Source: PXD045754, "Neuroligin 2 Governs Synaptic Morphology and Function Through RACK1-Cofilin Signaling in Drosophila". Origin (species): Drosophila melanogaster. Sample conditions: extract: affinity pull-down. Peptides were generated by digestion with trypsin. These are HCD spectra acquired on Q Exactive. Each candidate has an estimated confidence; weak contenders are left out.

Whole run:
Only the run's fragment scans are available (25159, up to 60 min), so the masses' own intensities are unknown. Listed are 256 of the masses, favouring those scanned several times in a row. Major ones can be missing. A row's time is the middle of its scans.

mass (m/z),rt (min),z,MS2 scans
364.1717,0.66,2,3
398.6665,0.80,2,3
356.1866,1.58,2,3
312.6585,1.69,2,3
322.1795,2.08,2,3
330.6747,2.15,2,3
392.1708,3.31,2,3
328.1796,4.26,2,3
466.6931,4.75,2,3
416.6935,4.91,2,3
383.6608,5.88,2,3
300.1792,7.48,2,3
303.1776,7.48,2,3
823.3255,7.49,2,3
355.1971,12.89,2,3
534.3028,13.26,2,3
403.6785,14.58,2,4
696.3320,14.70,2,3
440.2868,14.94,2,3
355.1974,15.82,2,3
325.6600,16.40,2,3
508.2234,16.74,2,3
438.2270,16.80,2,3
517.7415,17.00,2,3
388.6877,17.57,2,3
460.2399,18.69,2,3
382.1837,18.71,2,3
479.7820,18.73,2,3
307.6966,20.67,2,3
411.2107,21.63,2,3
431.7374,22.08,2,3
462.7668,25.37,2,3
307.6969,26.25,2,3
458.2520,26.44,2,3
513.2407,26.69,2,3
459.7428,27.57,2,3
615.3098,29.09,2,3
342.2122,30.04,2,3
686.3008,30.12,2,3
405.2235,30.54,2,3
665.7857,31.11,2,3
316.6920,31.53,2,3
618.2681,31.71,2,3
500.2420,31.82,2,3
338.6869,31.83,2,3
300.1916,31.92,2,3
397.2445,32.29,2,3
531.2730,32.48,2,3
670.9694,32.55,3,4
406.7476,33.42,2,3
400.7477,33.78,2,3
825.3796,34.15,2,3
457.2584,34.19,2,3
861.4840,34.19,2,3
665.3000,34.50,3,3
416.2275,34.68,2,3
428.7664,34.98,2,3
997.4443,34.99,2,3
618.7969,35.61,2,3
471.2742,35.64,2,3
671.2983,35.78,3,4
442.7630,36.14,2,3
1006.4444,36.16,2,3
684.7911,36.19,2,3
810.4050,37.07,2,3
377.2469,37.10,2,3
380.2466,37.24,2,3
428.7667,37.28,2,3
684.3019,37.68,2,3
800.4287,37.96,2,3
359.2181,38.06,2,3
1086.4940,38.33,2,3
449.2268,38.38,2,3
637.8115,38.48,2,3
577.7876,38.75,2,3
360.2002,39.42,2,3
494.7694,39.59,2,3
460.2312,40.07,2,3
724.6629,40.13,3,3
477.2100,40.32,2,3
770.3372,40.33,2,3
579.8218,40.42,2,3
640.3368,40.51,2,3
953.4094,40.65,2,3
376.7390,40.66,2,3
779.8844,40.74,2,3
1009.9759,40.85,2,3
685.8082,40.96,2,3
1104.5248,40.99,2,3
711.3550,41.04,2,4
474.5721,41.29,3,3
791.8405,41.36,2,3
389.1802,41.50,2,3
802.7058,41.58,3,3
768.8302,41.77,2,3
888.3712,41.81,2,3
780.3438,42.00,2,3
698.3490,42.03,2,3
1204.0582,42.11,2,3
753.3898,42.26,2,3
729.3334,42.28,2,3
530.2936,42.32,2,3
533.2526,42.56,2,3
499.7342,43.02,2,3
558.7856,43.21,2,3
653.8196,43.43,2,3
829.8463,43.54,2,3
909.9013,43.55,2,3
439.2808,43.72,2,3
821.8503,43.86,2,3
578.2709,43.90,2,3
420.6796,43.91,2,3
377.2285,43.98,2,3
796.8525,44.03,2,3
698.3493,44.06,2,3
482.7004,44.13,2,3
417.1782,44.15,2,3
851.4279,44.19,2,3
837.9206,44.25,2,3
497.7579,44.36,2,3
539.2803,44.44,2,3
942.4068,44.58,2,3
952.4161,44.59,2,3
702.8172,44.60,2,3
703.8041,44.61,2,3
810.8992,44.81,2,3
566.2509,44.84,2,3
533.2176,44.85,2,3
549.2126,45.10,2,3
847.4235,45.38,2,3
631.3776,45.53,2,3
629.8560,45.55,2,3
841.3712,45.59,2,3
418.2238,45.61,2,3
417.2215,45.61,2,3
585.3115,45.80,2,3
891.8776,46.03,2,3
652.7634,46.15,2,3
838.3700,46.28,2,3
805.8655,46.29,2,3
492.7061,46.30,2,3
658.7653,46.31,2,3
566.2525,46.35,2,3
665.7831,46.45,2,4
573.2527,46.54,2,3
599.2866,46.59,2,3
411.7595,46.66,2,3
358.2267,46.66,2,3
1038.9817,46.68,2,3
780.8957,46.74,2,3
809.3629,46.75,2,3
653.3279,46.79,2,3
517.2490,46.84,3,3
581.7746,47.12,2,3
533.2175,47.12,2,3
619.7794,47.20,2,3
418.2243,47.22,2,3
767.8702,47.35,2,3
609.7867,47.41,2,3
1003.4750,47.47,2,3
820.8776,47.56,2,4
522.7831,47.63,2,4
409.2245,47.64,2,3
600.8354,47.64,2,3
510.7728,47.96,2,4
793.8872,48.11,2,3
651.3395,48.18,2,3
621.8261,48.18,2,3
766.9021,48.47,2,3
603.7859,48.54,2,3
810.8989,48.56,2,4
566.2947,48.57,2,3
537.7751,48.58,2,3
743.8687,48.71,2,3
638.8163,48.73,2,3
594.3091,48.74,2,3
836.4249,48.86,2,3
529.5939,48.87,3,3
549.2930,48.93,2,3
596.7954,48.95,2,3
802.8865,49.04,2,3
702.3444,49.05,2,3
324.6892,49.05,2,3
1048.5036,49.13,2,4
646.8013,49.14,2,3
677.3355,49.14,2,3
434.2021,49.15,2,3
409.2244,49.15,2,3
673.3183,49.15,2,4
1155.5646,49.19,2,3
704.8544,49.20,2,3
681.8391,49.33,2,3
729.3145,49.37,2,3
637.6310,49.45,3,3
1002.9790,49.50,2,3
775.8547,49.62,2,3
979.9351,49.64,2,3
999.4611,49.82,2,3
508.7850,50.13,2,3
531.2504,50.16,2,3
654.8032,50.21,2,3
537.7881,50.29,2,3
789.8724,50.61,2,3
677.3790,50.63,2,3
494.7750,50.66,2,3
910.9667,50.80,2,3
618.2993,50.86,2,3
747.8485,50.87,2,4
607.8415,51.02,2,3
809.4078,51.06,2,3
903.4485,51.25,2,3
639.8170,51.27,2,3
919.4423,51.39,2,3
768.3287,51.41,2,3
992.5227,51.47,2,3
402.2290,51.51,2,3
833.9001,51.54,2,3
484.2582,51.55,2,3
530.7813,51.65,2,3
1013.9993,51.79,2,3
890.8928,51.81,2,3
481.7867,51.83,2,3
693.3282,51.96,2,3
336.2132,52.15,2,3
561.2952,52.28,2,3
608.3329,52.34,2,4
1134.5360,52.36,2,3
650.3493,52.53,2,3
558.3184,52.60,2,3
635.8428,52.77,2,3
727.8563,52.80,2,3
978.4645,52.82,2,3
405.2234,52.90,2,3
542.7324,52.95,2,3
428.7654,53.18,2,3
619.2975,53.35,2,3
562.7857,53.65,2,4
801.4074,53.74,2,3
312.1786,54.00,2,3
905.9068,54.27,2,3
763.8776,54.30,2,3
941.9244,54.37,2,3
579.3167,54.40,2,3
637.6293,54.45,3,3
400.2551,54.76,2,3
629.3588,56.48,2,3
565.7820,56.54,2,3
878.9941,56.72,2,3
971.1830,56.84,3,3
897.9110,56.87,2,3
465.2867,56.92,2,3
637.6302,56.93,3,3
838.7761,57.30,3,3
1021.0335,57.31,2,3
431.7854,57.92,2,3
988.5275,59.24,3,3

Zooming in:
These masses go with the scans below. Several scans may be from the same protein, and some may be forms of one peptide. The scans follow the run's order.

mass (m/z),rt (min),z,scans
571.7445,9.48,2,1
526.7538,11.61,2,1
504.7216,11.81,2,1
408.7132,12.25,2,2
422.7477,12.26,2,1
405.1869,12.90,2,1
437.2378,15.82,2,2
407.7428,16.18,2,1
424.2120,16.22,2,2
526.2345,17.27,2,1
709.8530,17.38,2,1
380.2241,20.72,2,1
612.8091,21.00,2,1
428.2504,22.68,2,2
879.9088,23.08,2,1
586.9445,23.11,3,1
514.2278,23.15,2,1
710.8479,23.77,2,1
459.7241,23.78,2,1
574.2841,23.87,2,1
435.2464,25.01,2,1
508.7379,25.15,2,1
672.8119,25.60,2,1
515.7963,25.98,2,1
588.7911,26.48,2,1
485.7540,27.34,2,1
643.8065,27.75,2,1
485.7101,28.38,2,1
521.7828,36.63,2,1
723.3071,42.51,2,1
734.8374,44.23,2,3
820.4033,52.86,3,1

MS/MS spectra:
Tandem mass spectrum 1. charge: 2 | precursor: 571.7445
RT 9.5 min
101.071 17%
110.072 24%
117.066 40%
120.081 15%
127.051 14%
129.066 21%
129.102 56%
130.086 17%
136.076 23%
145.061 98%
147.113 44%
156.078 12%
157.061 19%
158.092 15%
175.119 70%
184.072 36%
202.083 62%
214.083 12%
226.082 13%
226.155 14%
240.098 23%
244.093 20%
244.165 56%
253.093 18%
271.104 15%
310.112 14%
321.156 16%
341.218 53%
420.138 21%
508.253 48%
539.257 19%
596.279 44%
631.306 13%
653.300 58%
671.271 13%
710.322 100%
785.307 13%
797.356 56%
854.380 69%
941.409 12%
Ions assigned:
ion	m/z
y(1) +R	175.119
y(5)	539.257
y(6) +G	596.279
y(7) +G	653.300
y(8) +G	710.322
y(9) +S	797.356
y(10) +G	854.380
y(11) +S	941.409
b(2) +SG	145.061
b(3) +G	202.083
y(1)-17	158.092
y(2)-17	321.156
b(2)-18	127.051
b(3)-18	184.072
b(4)-18	271.104
a(2)	117.066
Y immonium	136.076
Leading candidate: SGGSGSGGGGGSYR
Confidence: 99%
Other candidates: none
From: ATP-dependent RNA helicase bel (bel, Q9VHP0)

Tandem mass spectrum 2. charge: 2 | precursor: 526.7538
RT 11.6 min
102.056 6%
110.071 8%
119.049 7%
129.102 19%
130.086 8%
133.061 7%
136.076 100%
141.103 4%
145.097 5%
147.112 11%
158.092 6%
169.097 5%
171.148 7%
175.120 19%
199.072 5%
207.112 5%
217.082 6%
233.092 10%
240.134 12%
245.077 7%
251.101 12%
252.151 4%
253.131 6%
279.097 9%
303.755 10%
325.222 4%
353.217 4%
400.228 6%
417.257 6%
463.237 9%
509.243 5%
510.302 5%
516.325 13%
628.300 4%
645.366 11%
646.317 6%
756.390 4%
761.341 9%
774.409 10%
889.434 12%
Ions assigned:
ion	m/z
y(1) +K	147.112
y(3) +NR	417.257
y(4) +V	516.325
y(5) +E	645.366
y(6) +E	774.409
y(7) +D	889.434
b(2) +YD	279.097
y(1)-18	129.102
y(1)-17	130.086
y(3)-17	400.228
a(2)	251.101
int(DE-28)	217.082
int(DE)	245.077
E immonium	102.056
Y immonium	136.076
Leading candidate: YDEEVNRK
Confidence: 99%
Other candidates: none
From: Laminin subunit alpha (LanA, Q00174)

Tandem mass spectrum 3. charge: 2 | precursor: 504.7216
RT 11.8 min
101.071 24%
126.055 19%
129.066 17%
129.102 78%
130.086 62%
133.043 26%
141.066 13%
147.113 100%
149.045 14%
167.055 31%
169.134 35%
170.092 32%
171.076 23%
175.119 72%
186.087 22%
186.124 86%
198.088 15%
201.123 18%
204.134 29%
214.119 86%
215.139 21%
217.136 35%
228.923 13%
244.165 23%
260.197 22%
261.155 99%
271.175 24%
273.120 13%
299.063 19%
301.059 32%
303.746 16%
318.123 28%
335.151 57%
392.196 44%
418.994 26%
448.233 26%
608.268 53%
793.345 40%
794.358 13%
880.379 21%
Ions assigned:
ion	m/z
y(1) +R	175.119
y(2) +C(+57.02)	335.151
y(3) +I	448.233
y(4) +C(+57.02)	608.268
y(6) +GQ	793.345
y(7) +S	880.379
b(3) +QSG	273.120
y(2)-17	318.123
b(2)-18	198.088
a(1)	101.071
C(cam) immonium	133.043
Leading candidate: QSGQC(+57.02)IC(+57.02)R
Confidence: 99%
Other candidates: none
From: Laminin subunit alpha (LanA, Q00174)

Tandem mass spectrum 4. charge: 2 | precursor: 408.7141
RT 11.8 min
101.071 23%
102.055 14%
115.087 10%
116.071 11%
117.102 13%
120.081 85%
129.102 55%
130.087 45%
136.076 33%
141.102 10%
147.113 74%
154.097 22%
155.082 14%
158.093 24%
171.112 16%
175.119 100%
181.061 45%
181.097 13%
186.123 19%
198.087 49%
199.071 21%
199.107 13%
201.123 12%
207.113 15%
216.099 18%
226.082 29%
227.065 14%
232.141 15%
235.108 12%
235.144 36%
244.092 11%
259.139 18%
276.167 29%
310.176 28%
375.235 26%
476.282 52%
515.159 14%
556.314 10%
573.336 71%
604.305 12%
Ions assigned:
ion	m/z
y(1) +R	175.119
y(2) +T	276.167
y(3) +V	375.235
y(4) +T	476.282
y(5) +P	573.336
b(2) +QD	244.092
y(1)-17	158.093
y(2)-17	259.139
y(5)-17	556.314
b(2)-18	226.082
b(2)-17	227.065
a(1)	101.071
a(2)	216.099
Leading candidate: QDPTVTR
Confidence: 99%
Other candidates: none
From: Laminin subunit alpha (LanA, Q00174)

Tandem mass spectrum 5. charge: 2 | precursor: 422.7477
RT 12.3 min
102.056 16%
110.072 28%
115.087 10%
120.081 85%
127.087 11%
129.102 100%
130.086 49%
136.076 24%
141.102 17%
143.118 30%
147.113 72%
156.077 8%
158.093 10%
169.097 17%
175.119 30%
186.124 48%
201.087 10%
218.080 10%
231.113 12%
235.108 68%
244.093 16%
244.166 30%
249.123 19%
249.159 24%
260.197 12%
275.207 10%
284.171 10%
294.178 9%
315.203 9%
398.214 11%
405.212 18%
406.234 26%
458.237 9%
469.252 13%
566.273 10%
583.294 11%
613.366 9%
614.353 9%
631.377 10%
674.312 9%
Ions assigned:
ion	m/z
y(1) +K	147.113
y(2) +K	275.207
y(5) +ENL	631.377
y(1)-18	129.102
y(1)-17	130.086
y(5)-18	613.366
y(5)-17	614.353
a(2)	186.124
E immonium	102.056
Leading candidate: NVENLKK
Confidence: 95%
Other candidates: none
From: RH24570p (CG2907, Q8IGG7)

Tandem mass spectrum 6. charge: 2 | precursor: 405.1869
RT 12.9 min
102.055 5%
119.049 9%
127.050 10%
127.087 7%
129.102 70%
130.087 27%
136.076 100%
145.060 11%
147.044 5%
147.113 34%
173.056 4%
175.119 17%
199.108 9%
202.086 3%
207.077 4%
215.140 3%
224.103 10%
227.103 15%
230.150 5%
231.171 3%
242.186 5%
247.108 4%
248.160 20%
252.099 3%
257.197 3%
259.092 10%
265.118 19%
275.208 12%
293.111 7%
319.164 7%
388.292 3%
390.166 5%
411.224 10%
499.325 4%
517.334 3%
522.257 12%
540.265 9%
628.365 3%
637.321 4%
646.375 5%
Ions assigned:
ion	m/z
y(1) +K	147.113
y(2) +T	248.160
y(3) +Y	411.224
y(4) +E	540.265
y(5) +P	637.321
y(5)(2+)	319.164
b(2) +DG	173.056
y(1)-18	129.102
y(1)-17	130.087
y(2)-18	230.150
y(4)-18	522.257
b(3)-18	252.099
a(2)	145.060
int(PE-28)	199.108
int(PE)	227.103
int(YT-18)	247.108
int(YT)	265.118
int(EY)	293.111
int(PEY)	390.166
E immonium	102.055
Y immonium	136.076
Leading candidate: DGPEYTK
Confidence: 98%
Other candidates: none
From: ATP-dependent RNA helicase bel (bel, Q9VHP0)

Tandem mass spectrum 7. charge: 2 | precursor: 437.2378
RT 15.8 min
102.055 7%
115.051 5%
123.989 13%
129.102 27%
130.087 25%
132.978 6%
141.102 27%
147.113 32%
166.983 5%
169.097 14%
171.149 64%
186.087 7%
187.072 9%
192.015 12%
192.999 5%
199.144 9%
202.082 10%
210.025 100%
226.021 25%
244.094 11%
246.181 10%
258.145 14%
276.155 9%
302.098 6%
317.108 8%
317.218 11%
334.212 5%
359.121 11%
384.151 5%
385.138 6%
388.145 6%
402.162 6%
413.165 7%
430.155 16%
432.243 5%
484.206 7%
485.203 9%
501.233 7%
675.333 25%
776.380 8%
Ions assigned:
ion	m/z
y(1) +K	147.113
y(2) +V	246.181
y(3) +A	317.218
y(4) +D	432.243
y(7) +GGE	675.333
b(2) +VV	199.144
y(1)-18	129.102
y(1)-17	130.087
a(2)	171.149
int(GGE)	244.094
int(GED)	302.098
int(GGED)	359.121
E immonium	102.055
Leading candidate: VVGGEDAVK
Confidence: 99%
Other candidates: none
From: trypsin (Dmel\CG1304, Q9VRD1)

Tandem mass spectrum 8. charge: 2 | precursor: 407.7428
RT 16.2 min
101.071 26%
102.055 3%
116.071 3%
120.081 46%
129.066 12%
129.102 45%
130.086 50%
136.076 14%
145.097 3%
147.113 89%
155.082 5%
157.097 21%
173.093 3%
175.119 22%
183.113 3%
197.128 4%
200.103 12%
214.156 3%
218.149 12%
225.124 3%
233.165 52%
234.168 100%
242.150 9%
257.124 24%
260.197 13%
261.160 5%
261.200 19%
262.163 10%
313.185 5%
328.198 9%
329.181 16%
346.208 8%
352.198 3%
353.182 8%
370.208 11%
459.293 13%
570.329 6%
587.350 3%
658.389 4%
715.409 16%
Ions assigned:
ion	m/z
y(1) +K	147.113
y(2) +A	218.149
y(3) +Q	346.208
y(4) +L	459.293
y(5) +Q	587.350
y(6) +A	658.389
y(7) +G	715.409
b(2) +VG	157.097
y(1)-17	130.086
y(3)-18	328.198
y(3)-17	329.181
y(5)-17	570.329
a(2)	129.102
int(GAQ)	257.124
int(AQL)	313.185
int(QLQ)	370.208
Q immonium	101.071
Leading candidate: VGAQLQAK
Confidence: 99%
Other candidates: none
From: Laminin subunit alpha (LanA, Q00174)

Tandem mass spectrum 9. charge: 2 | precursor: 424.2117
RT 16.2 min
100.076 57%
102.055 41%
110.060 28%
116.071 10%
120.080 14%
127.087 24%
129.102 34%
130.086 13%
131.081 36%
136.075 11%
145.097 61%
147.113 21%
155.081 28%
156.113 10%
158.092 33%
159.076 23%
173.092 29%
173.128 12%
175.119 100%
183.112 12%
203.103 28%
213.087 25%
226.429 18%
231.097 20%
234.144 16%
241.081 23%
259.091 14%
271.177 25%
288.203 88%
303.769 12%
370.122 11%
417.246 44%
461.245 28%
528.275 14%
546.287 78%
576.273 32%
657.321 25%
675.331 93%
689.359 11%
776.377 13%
Ions assigned:
ion	m/z
y(1) +R	175.119
y(2) +L	288.203
y(3) +E	417.246
y(4) +E	546.287
y(5) +E	675.331
y(6) +T	776.377
b(2) +AT	173.092
y(1)-17	158.092
y(2)-17	271.177
y(4)-18	528.275
y(5)-18	657.321
b(2)-18	155.081
a(2)	145.097
int(TE-28)	203.103
int(TE-18)	213.087
int(TE)	231.097
int(EE-18)	241.081
int(EE)	259.091
E immonium	102.055
Leading candidate: ATEEELR
Confidence: 99%
Other candidates: none
From: FI02859p (CG12338-RA, B5RIJ4)

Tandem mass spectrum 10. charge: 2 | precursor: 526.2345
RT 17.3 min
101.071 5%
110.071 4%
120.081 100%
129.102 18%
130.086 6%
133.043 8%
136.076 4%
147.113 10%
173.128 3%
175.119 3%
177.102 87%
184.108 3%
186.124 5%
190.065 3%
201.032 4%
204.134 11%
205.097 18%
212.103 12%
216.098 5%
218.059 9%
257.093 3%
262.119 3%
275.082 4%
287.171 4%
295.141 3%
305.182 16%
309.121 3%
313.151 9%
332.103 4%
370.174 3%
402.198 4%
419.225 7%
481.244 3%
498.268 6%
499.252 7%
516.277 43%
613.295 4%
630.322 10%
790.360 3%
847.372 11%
Ions assigned:
ion	m/z
y(1) +K	147.113
y(2) +G	204.134
y(3) +T	305.182
y(4) +N	419.225
y(5) +P	516.277
y(6) +N	630.322
y(8) +GC(+57.02)	847.372
b(2) +GF	205.097
b(3) +G	262.119
y(1)-18	129.102
y(1)-17	130.086
y(2)-18	186.124
y(3)-18	287.171
y(4)-17	402.198
y(5)-18	498.268
y(5)-17	499.252
y(6)-17	613.295
a(2)	177.102
int(NP-28)	184.108
int(GC(+57.02)-28)	190.065
int(NP)	212.103
int(NT)	216.098
int(GC(+57.02))	218.059
int(C(+57.02)N)	275.082
int(PNT-18)	295.141
int(PNT)	313.151
int(GC(+57.02)N)	332.103
int(PNTG)	370.174
F immonium	120.081
C(cam) immonium	133.043
Leading candidate: GFGC(+57.02)NPNTGK
Confidence: 99%
Other candidates: none
From: Laminin subunit alpha (LanA, Q00174)

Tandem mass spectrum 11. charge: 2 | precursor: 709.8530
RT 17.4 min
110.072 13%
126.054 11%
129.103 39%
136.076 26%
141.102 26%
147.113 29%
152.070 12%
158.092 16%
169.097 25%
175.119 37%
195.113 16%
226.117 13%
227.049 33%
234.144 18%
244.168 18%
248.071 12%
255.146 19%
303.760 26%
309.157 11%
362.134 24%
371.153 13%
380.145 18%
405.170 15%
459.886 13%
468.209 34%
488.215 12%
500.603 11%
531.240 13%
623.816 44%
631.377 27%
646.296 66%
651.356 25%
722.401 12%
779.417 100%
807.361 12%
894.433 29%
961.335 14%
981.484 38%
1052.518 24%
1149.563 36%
Ions assigned:
ion	m/z
y(1) +R	175.119
y(6)	651.356
y(7) +A	722.401
y(8) +G	779.417
y(9) +N(+0.98)	894.433
y(10) +S	981.484
y(11) +A	1052.518
y(12) +P	1149.563
y(13)(2+) +P	623.816
y(1)-17	158.092
y(2)-17	255.146
int(GAP)	226.117
int(PNP)	309.157
int(PPASN(+0.98))	468.209
Leading candidate: ATPPASN(+0.98)GAPNPAPR
Confidence: 99%
Other candidates: none
From: Dihydropyrimidine dehydrogenase [NADP(+)] (su(r), Q4TWT4)

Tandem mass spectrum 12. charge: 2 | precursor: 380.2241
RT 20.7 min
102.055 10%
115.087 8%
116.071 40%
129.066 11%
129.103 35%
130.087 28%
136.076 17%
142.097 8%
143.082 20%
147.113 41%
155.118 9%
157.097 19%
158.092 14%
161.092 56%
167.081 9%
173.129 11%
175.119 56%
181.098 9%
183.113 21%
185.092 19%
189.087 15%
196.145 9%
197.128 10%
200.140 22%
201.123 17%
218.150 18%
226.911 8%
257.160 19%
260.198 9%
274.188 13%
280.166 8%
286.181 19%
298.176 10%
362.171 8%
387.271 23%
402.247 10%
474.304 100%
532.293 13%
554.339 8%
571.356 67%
Ions assigned:
ion	m/z
y(1) +R	175.119
y(2) +V	274.188
y(3) +I	387.271
y(4) +S	474.304
y(5) +P	571.356
y(5)(2+)	286.181
b(2) +TS	189.087
y(1)-17	158.092
y(2)-17	257.160
a(2)	161.092
int(SP-28)	157.097
int(SP-18)	167.081
int(SI-28)	173.129
int(SI-18)	183.113
int(SP)	185.092
int(SI)	201.123
int(PSI-18)	280.166
int(PSI)	298.176
Leading candidate: TSPSIVR
Confidence: 90%
Other candidates: none
From: FI02859p (CG12338-RA, B5RIJ4)

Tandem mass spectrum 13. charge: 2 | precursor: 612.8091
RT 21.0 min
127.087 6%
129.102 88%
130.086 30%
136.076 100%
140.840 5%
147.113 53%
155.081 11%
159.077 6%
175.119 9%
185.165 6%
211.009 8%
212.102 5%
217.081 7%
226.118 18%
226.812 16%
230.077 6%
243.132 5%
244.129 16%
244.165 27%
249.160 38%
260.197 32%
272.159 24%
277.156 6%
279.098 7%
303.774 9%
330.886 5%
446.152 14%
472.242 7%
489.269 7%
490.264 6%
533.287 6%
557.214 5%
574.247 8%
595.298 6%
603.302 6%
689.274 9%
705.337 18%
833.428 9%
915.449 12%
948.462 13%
Ions assigned:
ion	m/z
y(1) +K	147.113
y(2) +L	260.197
y(4) +ND	489.269
y(6) +SE	705.337
y(7) +K	833.428
y(8) +D	948.462
b(2) +LY	277.156
y(1)-18	129.102
y(1)-17	130.086
y(4)-17	472.242
a(2)	249.160
int(SE)	217.081
int(ND)	230.077
int(DK)	244.129
int(YD)	279.098
int(SEND)	446.152
Y immonium	136.076
Leading candidate: LYDKSENDLK
Confidence: 99%
Other candidates: none
From: LP16188p (Rpt4-RA, C1C3F8)

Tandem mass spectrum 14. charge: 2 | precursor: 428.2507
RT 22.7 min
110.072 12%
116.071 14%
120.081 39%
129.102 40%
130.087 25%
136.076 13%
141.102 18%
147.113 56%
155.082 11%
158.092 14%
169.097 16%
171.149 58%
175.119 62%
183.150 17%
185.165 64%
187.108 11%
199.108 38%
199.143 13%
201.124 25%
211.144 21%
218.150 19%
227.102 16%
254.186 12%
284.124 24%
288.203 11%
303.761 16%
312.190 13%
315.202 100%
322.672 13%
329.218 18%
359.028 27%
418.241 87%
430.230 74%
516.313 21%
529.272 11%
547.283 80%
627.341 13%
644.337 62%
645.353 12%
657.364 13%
Ions assigned:
ion	m/z
y(1) +K	147.113
y(4) +PGE	430.230
y(6) +LN	657.364
b(2) +VV	199.143
y(1)-18	129.102
y(1)-17	130.087
a(2)	171.149
Leading candidate: VVLNPGEK
Confidence: 90%
Other candidates: none
From: UNC93-like protein (CG4928, Q9Y115)

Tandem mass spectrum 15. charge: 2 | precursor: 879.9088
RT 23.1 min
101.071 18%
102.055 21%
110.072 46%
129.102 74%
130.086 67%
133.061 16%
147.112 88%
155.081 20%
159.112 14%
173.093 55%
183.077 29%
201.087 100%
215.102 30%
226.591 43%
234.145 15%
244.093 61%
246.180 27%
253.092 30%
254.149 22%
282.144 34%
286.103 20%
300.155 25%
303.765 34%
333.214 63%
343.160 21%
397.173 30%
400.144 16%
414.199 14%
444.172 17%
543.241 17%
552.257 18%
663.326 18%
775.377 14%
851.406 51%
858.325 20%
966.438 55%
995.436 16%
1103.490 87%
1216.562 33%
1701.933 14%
Ions assigned:
ion	m/z
y(1) +K	147.112
y(2) +V	246.180
y(3) +S	333.214
y(6) +NSE	663.326
y(8) +ST	851.406
y(9) +D	966.438
y(10) +H	1103.490
y(10)(2+)	552.257
y(11) +L	1216.562
b(2) +EA	201.087
b(3) +V	300.155
b(5) +DQ	543.241
b(9)	995.436
y(1)-18	129.102
y(1)-17	130.086
b(2)-18	183.077
b(3)-18	282.144
b(4)-18	397.173
b(7)-18	775.377
a(1)	102.055
a(2)	173.093
int(VD)	215.102
int(DQ)	244.093
int(HD)	253.092
int(VDQ)	343.160
int(AVDQ)	414.199
Q immonium	101.071
H immonium	110.072
Leading candidate: EAVDQLHDSTNSESVK
Confidence: 99%
Other candidates: none
From: mannose-6-phosphate isomerase (Mpi, Q9VH77)

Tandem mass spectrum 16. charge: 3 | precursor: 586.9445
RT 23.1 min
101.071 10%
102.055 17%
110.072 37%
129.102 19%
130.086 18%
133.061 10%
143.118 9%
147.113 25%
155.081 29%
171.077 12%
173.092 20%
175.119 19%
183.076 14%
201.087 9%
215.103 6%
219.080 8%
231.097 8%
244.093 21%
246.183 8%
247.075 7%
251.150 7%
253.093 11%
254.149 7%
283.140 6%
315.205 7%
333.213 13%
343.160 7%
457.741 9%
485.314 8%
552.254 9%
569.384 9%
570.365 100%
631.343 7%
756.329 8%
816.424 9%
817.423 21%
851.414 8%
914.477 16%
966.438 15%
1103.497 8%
Same neutral mass as scan 15, in a different charge state and at about the same time. The peaks in common include scan 15's b(2), y(1), y(2), y(3), y(8), y(9), y(10) and y(10)(2+).
Ions assigned:
ion	m/z
y(1) +K	147.113
y(2) +V	246.183
y(3) +S	333.213
y(8)	851.414
y(9) +D	966.438
y(10) +H	1103.497
y(10)(2+)	552.254
b(2) +EA	201.087
y(1)-18	129.102
y(1)-17	130.086
y(3)-18	315.205
b(2)-18	183.076
a(1)	102.055
a(2)	173.092
int(VDQ)	343.160
Q immonium	101.071
H immonium	110.072
Leading candidate: EAVDQLHDSTNSESVK
Confidence: 90%
Other candidates: none
From: mannose-6-phosphate isomerase (Mpi, Q9VH77)

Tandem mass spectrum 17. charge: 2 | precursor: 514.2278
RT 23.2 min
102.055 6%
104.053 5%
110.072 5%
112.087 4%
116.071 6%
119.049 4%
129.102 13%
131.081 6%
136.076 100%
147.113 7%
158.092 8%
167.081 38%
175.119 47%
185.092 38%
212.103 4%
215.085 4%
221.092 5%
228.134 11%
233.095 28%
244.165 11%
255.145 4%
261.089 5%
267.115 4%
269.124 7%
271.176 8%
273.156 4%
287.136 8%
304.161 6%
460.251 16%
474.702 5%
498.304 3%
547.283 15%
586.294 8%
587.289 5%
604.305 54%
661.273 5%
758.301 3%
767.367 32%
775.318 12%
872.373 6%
Ions assigned:
ion	m/z
y(1) +R	175.119
y(2) +E	304.161
y(4) +GV	460.251
y(5) +S	547.283
y(6) +G	604.305
y(7) +Y	767.367
b(2) +EM	261.089
y(1)-17	158.092
y(2)-17	287.136
y(6)-18	586.294
a(1)	102.055
a(2)	233.095
int(YG)	221.092
M immonium	104.053
R-17 immonium	112.087
Y immonium	136.076
Leading candidate: EMYGSGVER
Confidence: 99%
Other candidates: none
From: Replication factor C subunit 3 (RfC38, Q7KLW6)

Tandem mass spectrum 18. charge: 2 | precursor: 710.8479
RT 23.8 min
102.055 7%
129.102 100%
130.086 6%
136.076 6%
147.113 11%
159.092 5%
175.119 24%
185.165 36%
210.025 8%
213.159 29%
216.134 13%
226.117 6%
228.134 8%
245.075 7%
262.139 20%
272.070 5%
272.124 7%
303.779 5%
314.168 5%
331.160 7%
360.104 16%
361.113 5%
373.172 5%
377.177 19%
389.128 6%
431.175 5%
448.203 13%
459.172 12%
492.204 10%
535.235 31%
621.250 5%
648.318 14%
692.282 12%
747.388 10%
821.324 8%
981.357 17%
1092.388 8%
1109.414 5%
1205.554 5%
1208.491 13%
Ions assigned:
ion	m/z
y(1) +K	147.113
y(2) +D	262.139
y(4) +GE	448.203
y(5) +S	535.235
y(6) +I	648.318
y(7) +V	747.388
y(11)	1205.554
b(2) +SK	216.134
b(3) +D	331.160
y(1)-18	129.102
y(1)-17	130.086
y(3)-18	373.172
y(4)-17	431.175
int(DVV)	314.168
int(DED)	360.104
int(SGED)	389.128
int(DEDV)	459.172
E immonium	102.055
Leading candidate: SKDEDVVISGEDK
Confidence: 90%
Other candidates: none
From: DNA-directed RNA polymerase II subunit RPB7 (Polr2G, Q9VFB5)

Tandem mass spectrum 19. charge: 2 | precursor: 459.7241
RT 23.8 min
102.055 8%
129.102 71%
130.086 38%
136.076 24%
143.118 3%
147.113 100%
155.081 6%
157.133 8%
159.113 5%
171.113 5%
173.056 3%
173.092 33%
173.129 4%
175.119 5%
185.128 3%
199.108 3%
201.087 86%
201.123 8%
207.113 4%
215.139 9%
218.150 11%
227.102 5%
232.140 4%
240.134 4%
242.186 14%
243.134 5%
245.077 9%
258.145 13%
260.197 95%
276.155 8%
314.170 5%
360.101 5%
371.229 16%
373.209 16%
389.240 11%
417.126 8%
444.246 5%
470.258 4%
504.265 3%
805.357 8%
Ions assigned:
ion	m/z
y(1) +K	147.113
y(2) +E	276.155
y(3) +L	389.240
y(4) +D	504.265
y(7) +GDE	805.357
b(2) +LG	171.113
y(1)-18	129.102
y(1)-17	130.086
y(3)-18	371.229
a(2)	143.118
a(3)	258.145
int(DED)	360.101
int(GDED)	417.126
E immonium	102.055
Leading candidate: LGDEDLEK
Confidence: 99%
Other candidates: none
From: UBX domain-containing protein 6 (amls, Q7K0S5)

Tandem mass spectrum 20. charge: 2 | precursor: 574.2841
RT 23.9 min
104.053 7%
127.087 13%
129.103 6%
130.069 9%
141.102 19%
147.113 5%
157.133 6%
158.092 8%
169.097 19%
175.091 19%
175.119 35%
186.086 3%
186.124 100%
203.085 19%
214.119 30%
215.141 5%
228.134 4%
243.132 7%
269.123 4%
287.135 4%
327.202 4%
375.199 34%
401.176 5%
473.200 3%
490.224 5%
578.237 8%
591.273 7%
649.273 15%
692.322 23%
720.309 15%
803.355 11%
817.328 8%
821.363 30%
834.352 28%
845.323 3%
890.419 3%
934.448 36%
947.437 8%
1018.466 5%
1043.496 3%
Ions assigned:
ion	m/z
y(1) +R	175.119
y(3) +AE	375.199
y(4) +D	490.224
y(5) +T	591.273
y(6) +T	692.322
y(7) +E	821.363
y(8) +I	934.448
b(2) +NV	214.119
b(3) +I	327.202
y(1)-17	158.092
y(2)-17	287.135
y(4)-17	473.200
y(7)-18	803.355
a(2)	186.124
int(IE-28)	215.141
int(IE)	243.132
Leading candidate: NVIETTDAER
Confidence: 99%
Other candidates: none
From: Phosphoacetylglucosamine mutase (nst, Q9VTZ4)

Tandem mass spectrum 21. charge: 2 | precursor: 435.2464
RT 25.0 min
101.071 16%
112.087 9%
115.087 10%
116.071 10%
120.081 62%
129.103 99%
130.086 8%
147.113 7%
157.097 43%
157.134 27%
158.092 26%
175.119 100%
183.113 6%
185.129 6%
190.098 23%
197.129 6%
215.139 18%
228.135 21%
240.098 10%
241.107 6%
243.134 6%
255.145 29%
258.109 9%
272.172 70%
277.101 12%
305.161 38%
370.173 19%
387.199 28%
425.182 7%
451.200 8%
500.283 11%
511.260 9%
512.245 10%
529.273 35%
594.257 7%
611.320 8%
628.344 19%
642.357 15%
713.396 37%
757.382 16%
Ions assigned:
ion	m/z
y(1) +R	175.119
y(2) +P	272.172
y(4) +QE	529.273
y(5) +I	642.357
y(6) +A	713.396
b(2) +GV	157.097
b(3) +A	228.135
y(1)-17	158.092
y(2)-17	255.145
y(4)-18	511.260
y(4)-17	512.245
a(2)	129.103
int(AI-28)	157.134
int(AI)	185.129
int(QE-18)	240.098
int(QE)	258.109
Q immonium	101.071
R-17 immonium	112.087
Leading candidate: GVAIQEPR
Confidence: 99%
Other candidates: none
From: PTB domain-containing adapter protein ced-6 (ced-6, Q7JUY7)

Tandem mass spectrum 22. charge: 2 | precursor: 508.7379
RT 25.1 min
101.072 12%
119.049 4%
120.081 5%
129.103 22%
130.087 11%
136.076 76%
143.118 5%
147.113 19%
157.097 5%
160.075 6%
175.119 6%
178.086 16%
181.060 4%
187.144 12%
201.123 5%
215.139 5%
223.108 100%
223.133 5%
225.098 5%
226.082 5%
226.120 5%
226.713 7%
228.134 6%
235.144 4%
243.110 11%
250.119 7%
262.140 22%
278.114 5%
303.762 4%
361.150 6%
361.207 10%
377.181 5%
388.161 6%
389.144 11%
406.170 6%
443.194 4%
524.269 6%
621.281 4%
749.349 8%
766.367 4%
Ions assigned:
ion	m/z
y(1) +K	147.113
y(2) +D	262.140
y(3) +V	361.207
y(4) +Y	524.269
y(6) +QN	766.367
y(1)-18	129.103
y(1)-17	130.087
y(5)-17	621.281
y(6)-17	749.349
b(3)-18	361.150
a(2)	223.108
int(QN)	243.110
int(NY-28)	250.119
int(NY)	278.114
int(NYV)	377.181
int(YQN)	406.170
Q immonium	101.072
Y immonium	136.076
Leading candidate: SYQNYVDK
Confidence: 99%
Other candidates: none
From: Protein ROP (Rop, Q07327)

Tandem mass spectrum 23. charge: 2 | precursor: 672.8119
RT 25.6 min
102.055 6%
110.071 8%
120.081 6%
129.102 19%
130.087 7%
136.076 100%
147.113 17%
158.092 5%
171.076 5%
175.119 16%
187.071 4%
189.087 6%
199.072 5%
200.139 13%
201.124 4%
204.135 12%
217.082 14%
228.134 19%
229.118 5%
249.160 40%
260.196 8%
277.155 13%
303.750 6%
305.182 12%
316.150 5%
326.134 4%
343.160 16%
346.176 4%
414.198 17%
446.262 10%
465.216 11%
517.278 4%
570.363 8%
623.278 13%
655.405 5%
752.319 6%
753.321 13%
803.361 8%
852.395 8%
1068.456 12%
Ions assigned:
ion	m/z
y(1) +K	147.113
y(2) +G	204.135
y(3) +T	305.182
y(4) +C(+57.02)	465.216
y(6) +GT	623.278
y(7) +E	752.319
b(2) +LY	277.155
y(1)-18	129.102
y(1)-17	130.087
b(3)-18	346.176
a(2)	249.160
int(EG)	187.071
int(SE-28)	189.087
int(SE-18)	199.072
int(EV-28)	201.124
int(SE)	217.082
int(EV)	229.118
int(SEV)	316.150
E immonium	102.055
Y immonium	136.076
y(7) 13C	753.321
Leading candidate: LYSEVEGTC(+57.02)TGK as its M+1 isotope
Confidence: 99%
Other candidates: none
From: DNA-directed RNA polymerase II subunit RPB7 (Polr2G, Q9VFB5)

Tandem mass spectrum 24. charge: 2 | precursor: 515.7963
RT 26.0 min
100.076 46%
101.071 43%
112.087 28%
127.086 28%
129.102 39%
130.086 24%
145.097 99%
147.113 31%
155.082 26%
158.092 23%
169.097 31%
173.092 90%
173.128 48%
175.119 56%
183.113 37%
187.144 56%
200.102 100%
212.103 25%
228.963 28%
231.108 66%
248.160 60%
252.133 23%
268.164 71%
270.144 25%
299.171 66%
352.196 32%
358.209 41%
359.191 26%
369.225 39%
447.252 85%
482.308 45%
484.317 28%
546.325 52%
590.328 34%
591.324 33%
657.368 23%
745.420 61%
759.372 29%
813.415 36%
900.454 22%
Ions assigned:
ion	m/z
y(1) +K	147.113
y(2) +T	248.160
y(4) +AQ	447.252
y(5) +V	546.325
y(7) +AQ	745.420
b(2) +AT	173.092
y(1)-18	129.102
y(1)-17	130.086
y(3)-18	358.209
y(3)-17	359.191
b(2)-18	155.082
b(3)-18	268.164
a(2)	145.097
int(AQV)	299.171
Q immonium	101.071
Leading candidate: ATIAQVAQTK
Confidence: 99%
Other candidates: none
From: Phosphoacetylglucosamine mutase (nst, Q9VTZ4)

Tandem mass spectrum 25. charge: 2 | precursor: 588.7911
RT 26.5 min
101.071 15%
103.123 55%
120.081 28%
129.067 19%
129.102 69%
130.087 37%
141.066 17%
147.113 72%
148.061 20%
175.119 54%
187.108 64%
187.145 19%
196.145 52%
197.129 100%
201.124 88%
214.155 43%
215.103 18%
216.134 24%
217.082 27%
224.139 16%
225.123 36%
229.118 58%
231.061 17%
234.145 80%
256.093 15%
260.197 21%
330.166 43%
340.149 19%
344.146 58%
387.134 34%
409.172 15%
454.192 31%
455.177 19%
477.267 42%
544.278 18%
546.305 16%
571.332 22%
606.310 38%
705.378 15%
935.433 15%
Ions assigned:
ion	m/z
y(1) +K	147.113
y(2) +S	234.145
y(5) +GSV	477.267
y(6) +E	606.310
y(7) +V	705.378
y(9) +DD	935.433
y(1)-18	129.102
y(1)-17	130.087
y(2)-18	216.134
b(2)-18	224.139
b(2)-17	225.123
b(3)-17	340.149
b(4)-18	454.192
b(4)-17	455.177
a(1)	101.071
a(2)	214.155
int(LDD)	344.146
Leading candidate: QLDDVEGSVSK
Confidence: 99%
Other candidates: none
From: Laminin subunit alpha (LanA, Q00174)

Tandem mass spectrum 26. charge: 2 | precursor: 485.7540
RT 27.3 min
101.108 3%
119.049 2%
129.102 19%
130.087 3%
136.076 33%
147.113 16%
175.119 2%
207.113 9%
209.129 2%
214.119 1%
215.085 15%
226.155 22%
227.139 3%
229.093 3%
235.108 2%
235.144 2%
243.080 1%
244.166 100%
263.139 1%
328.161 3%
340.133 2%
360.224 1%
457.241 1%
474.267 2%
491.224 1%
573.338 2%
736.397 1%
Ions assigned:
ion	m/z
y(1) +K	147.113
y(3) +NV	360.224
y(4) +N	474.267
y(5) +V	573.338
y(6) +Y	736.397
b(2) +YA	235.108
y(1)-18	129.102
y(1)-17	130.087
y(4)-17	457.241
a(2)	207.113
int(VNN)	328.161
int(YVNN)	491.224
K immonium	101.108
Y immonium	136.076
Leading candidate: YAYVNNVK
Confidence: 99%
Other candidates: none
From: GH21475p (Spn77Bc, Q9VPH9)

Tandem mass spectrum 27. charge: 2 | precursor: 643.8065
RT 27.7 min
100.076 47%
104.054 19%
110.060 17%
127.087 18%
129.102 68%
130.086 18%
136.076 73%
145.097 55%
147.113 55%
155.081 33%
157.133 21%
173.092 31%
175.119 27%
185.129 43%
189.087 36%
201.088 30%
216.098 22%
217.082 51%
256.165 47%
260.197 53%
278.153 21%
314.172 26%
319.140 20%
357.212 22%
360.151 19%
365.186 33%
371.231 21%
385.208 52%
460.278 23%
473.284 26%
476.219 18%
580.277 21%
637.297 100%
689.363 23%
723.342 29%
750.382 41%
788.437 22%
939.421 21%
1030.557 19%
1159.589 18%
Ions assigned:
ion	m/z
y(1) +K	147.113
y(2) +M	278.153
y(3) +S	365.186
y(5) +SQ	580.277
y(6) +G	637.297
y(7) +I	750.382
b(2) +AT	173.092
y(1)-18	129.102
y(1)-17	130.086
y(4)-17	476.219
b(2)-18	155.081
a(2)	145.097
int(TGG)	216.098
int(GSQS)	360.151
M immonium	104.054
Y immonium	136.076
Leading candidate: ATGGSYIGSQSMK
Confidence: 99%
Other candidates: none
From: Proteasome subunit beta (Prosbeta5, Q9NHX7)

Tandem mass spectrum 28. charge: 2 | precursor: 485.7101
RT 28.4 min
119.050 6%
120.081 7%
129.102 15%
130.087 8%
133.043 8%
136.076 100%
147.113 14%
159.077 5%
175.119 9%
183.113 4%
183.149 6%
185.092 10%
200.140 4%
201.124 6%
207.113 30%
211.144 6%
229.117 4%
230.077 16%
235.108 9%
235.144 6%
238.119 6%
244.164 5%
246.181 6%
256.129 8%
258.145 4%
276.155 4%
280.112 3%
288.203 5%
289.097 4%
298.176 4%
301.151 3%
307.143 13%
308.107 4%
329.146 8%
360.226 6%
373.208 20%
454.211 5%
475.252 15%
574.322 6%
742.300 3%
Ions assigned:
ion	m/z
y(1) +K	147.113
y(2) +C(+57.02)	307.143
y(3) +F	454.211
y(6) +GAC(+57.02)	742.300
b(2) +ID	229.117
y(1)-18	129.102
y(1)-17	130.087
a(2)	201.124
a(3)	258.145
F immonium	120.081
C(cam) immonium	133.043
Leading candidate: IDGAC(+57.02)FC(+57.02)K
Confidence: 98%
Other candidates: none
From: Laminin subunit alpha (LanA, Q00174)

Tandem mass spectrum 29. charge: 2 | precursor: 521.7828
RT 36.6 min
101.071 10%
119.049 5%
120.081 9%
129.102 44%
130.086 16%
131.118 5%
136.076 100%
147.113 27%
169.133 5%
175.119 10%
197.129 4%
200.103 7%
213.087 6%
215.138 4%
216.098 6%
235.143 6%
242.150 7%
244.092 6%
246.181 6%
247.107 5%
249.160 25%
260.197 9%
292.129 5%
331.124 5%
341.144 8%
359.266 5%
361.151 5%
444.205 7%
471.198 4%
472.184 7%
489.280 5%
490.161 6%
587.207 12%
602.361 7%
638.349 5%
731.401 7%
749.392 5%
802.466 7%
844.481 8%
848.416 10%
Ions assigned:
ion	m/z
y(1) +K	147.113
y(2) +L	260.197
y(5) +YNT	638.349
y(1)-18	129.102
y(1)-17	130.086
y(6)-17	749.392
a(2)	249.160
int(TL-18)	197.129
int(TL)	215.138
int(NT)	216.098
int(LQ)	242.150
int(QY)	292.129
Q immonium	101.071
Y immonium	136.076
Leading candidate: YLQYNTLK
Confidence: 90%
Other candidates: none
From: trypsin (Dmel\CG1304, Q9VRD1)

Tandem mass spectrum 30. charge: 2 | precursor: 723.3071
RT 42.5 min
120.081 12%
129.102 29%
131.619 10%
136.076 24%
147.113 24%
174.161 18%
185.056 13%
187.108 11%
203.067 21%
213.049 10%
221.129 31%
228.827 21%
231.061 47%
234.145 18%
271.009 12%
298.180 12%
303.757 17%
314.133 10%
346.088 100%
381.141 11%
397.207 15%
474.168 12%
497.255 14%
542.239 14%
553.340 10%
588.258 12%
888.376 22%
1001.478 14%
Ions assigned:
ion	m/z
y(1) +K	147.113
y(2) +S	234.145
y(3) +Y	397.207
y(7)	888.376
b(2) +DD	231.061
b(3) +D	346.088
y(1)-18	129.102
b(2)-18	213.049
a(2)	203.067
Y immonium	136.076
Leading candidate: DDDVIC(+57.02)TTEYSK
Confidence: 99%
Other candidates: none
From: Laminin subunit alpha (LanA, Q00174)

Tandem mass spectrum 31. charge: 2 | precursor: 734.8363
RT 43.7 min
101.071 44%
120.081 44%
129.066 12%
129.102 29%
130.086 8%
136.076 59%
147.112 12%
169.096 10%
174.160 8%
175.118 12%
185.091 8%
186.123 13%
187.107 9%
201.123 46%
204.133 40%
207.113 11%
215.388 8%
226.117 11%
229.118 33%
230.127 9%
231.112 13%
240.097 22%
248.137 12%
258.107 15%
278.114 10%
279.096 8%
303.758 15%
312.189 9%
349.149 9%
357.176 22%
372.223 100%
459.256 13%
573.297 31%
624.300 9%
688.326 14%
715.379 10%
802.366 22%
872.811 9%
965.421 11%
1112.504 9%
Ions assigned:
ion	m/z
y(1) +K	147.112
y(2) +G	204.133
y(4) +PA	372.223
y(5) +S	459.256
y(7) +GG	573.297
y(8) +D	688.326
y(9) +N	802.366
y(10) +Y	965.421
y(11) +F	1112.504
b(2) +VE	229.118
b(3) +Q	357.176
y(1)-18	129.102
y(1)-17	130.086
y(2)-18	186.123
y(2)-17	187.107
a(2)	201.123
int(AG)	129.066
int(PA)	169.096
int(SP)	185.091
int(PAG)	226.117
int(EQ-18)	240.097
int(EQ)	258.107
int(YN)	278.114
Q immonium	101.071
F immonium	120.081
Y immonium	136.076
Leading candidate: VEQFYNDGGSPAGK
Confidence: 99%
Other candidates: none
From: a variant or close relative of GH21475p (Spn77Bc, Q9VPH9)

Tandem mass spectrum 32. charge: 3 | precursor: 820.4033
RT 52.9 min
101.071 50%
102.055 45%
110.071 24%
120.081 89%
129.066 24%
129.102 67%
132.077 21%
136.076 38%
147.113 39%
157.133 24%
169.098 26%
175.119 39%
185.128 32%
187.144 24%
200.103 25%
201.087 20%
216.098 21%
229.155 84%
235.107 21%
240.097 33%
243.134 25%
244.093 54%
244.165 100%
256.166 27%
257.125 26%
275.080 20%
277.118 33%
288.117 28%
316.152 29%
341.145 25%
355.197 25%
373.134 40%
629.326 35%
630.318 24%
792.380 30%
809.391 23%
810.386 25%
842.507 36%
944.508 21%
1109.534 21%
Ions assigned:
ion	m/z
y(1) +K	147.113
y(2) +P	244.165
y(6)	629.326
y(1)-18	129.102
y(3)-18	355.197
Q immonium	101.071
E immonium	102.055
Leading candidate: MSEAALAAIEAQQQDGTIGQAEPK as its M+2 isotope
Confidence: 55%
Other candidates: none
From: RE20510p (tmn, Q8I0D4), if the peptide is right

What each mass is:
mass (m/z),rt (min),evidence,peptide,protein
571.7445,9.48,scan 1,SGGSGSGGGGGSYR,bel
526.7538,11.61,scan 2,YDEEVNRK,LanA
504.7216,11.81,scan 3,QSGQC(+57.02)IC(+57.02)R,LanA
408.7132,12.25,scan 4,QDPTVTR,LanA
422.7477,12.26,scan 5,NVENLKK,RH24570p (Q8IGG7)
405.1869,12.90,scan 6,DGPEYTK,bel
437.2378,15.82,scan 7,VVGGEDAVK,trypsin (Q9VRD1)
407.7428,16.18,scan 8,VGAQLQAK,LanA
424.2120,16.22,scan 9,ATEEELR,FI02859p (B5RIJ4)
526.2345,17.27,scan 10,GFGC(+57.02)NPNTGK,LanA
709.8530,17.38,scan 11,ATPPASN(+0.98)GAPNPAPR,su(r)
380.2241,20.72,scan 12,TSPSIVR,FI02859p (B5RIJ4)
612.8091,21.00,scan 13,LYDKSENDLK,Rpt4-RA
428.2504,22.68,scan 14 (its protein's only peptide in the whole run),VVLNPGEK,CG4928 (rests on one peptide)
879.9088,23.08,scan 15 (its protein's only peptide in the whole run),EAVDQLHDSTNSESVK,Mpi (rests on one peptide)
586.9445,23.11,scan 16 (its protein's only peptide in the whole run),EAVDQLHDSTNSESVK,Mpi (rests on one peptide)
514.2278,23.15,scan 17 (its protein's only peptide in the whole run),EMYGSGVER,RfC38 (rests on one peptide)
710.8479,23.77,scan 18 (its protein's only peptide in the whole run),SKDEDVVISGEDK,Polr2G (rests on one peptide)
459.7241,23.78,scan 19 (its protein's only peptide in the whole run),LGDEDLEK,amls (rests on one peptide)
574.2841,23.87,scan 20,NVIETTDAER,nst
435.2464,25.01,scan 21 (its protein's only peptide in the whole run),GVAIQEPR,ced-6 (rests on one peptide)
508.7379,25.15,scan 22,SYQNYVDK,Rop
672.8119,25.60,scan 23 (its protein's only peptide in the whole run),LYSEVEGTC(+57.02)TGK as its M+1 isotope,Polr2G (rests on one peptide)
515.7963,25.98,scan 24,ATIAQVAQTK,nst
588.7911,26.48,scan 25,QLDDVEGSVSK,LanA
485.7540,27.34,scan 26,YAYVNNVK,Spn77Bc
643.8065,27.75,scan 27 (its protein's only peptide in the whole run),ATGGSYIGSQSMK,Prosbeta5 (rests on one peptide)
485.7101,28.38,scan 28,IDGAC(+57.02)FC(+57.02)K,LanA
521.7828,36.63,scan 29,YLQYNTLK,trypsin (Q9VRD1)
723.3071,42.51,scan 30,DDDVIC(+57.02)TTEYSK,LanA
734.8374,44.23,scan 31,VEQFYNDGGSPAGK,a variant or close relative of Spn77Bc
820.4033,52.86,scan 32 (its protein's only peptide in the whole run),MSEAALAAIEAQQQDGTIGQAEPK as its M+2 isotope (uncertain),"tmn, if the peptide is right (rests on one peptide)"

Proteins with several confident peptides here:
- Scans 1 and 6: 2 peptides of ATP-dependent RNA helicase bel (bel, Q9VHP0). These scans cover residues 552-558 and 739-752 of its 798 residues.
- Scans 2, 3, 4, 8, 10, 25, 28 and 30: 8 peptides of Laminin subunit alpha (LanA, Q00174). These scans cover residues 183-194, 252-258, 344-351, 556-563, 1529-1536, 2073-2082, 2618-2628 and 3415-3422 of its 3712 residues.
- Scans 7 and 29: 2 peptides of trypsin (Dmel\CG1304, Q9VRD1). These scans cover residues 32-40 and 173-180 of its 260 residues.
- Scans 9 and 12: 2 peptides of FI02859p (CG12338-RA, B5RIJ4). These scans cover residues 115-121 and 135-141 of its 352 residues.
- Scans 18 and 23: 2 peptides of DNA-directed RNA polymerase II subunit RPB7 (Polr2G, Q9VFB5). These scans cover residues 30-41 and 130-142 of its 173 residues.
- Scans 20 and 24: 2 peptides of Phosphoacetylglucosamine mutase (nst, Q9VTZ4). These scans cover residues 392-401 and 462-471 of its 549 residues.
- Scans 26 and 31: 2 peptides of GH21475p (Spn77Bc, Q9VPH9) or of its close relatives.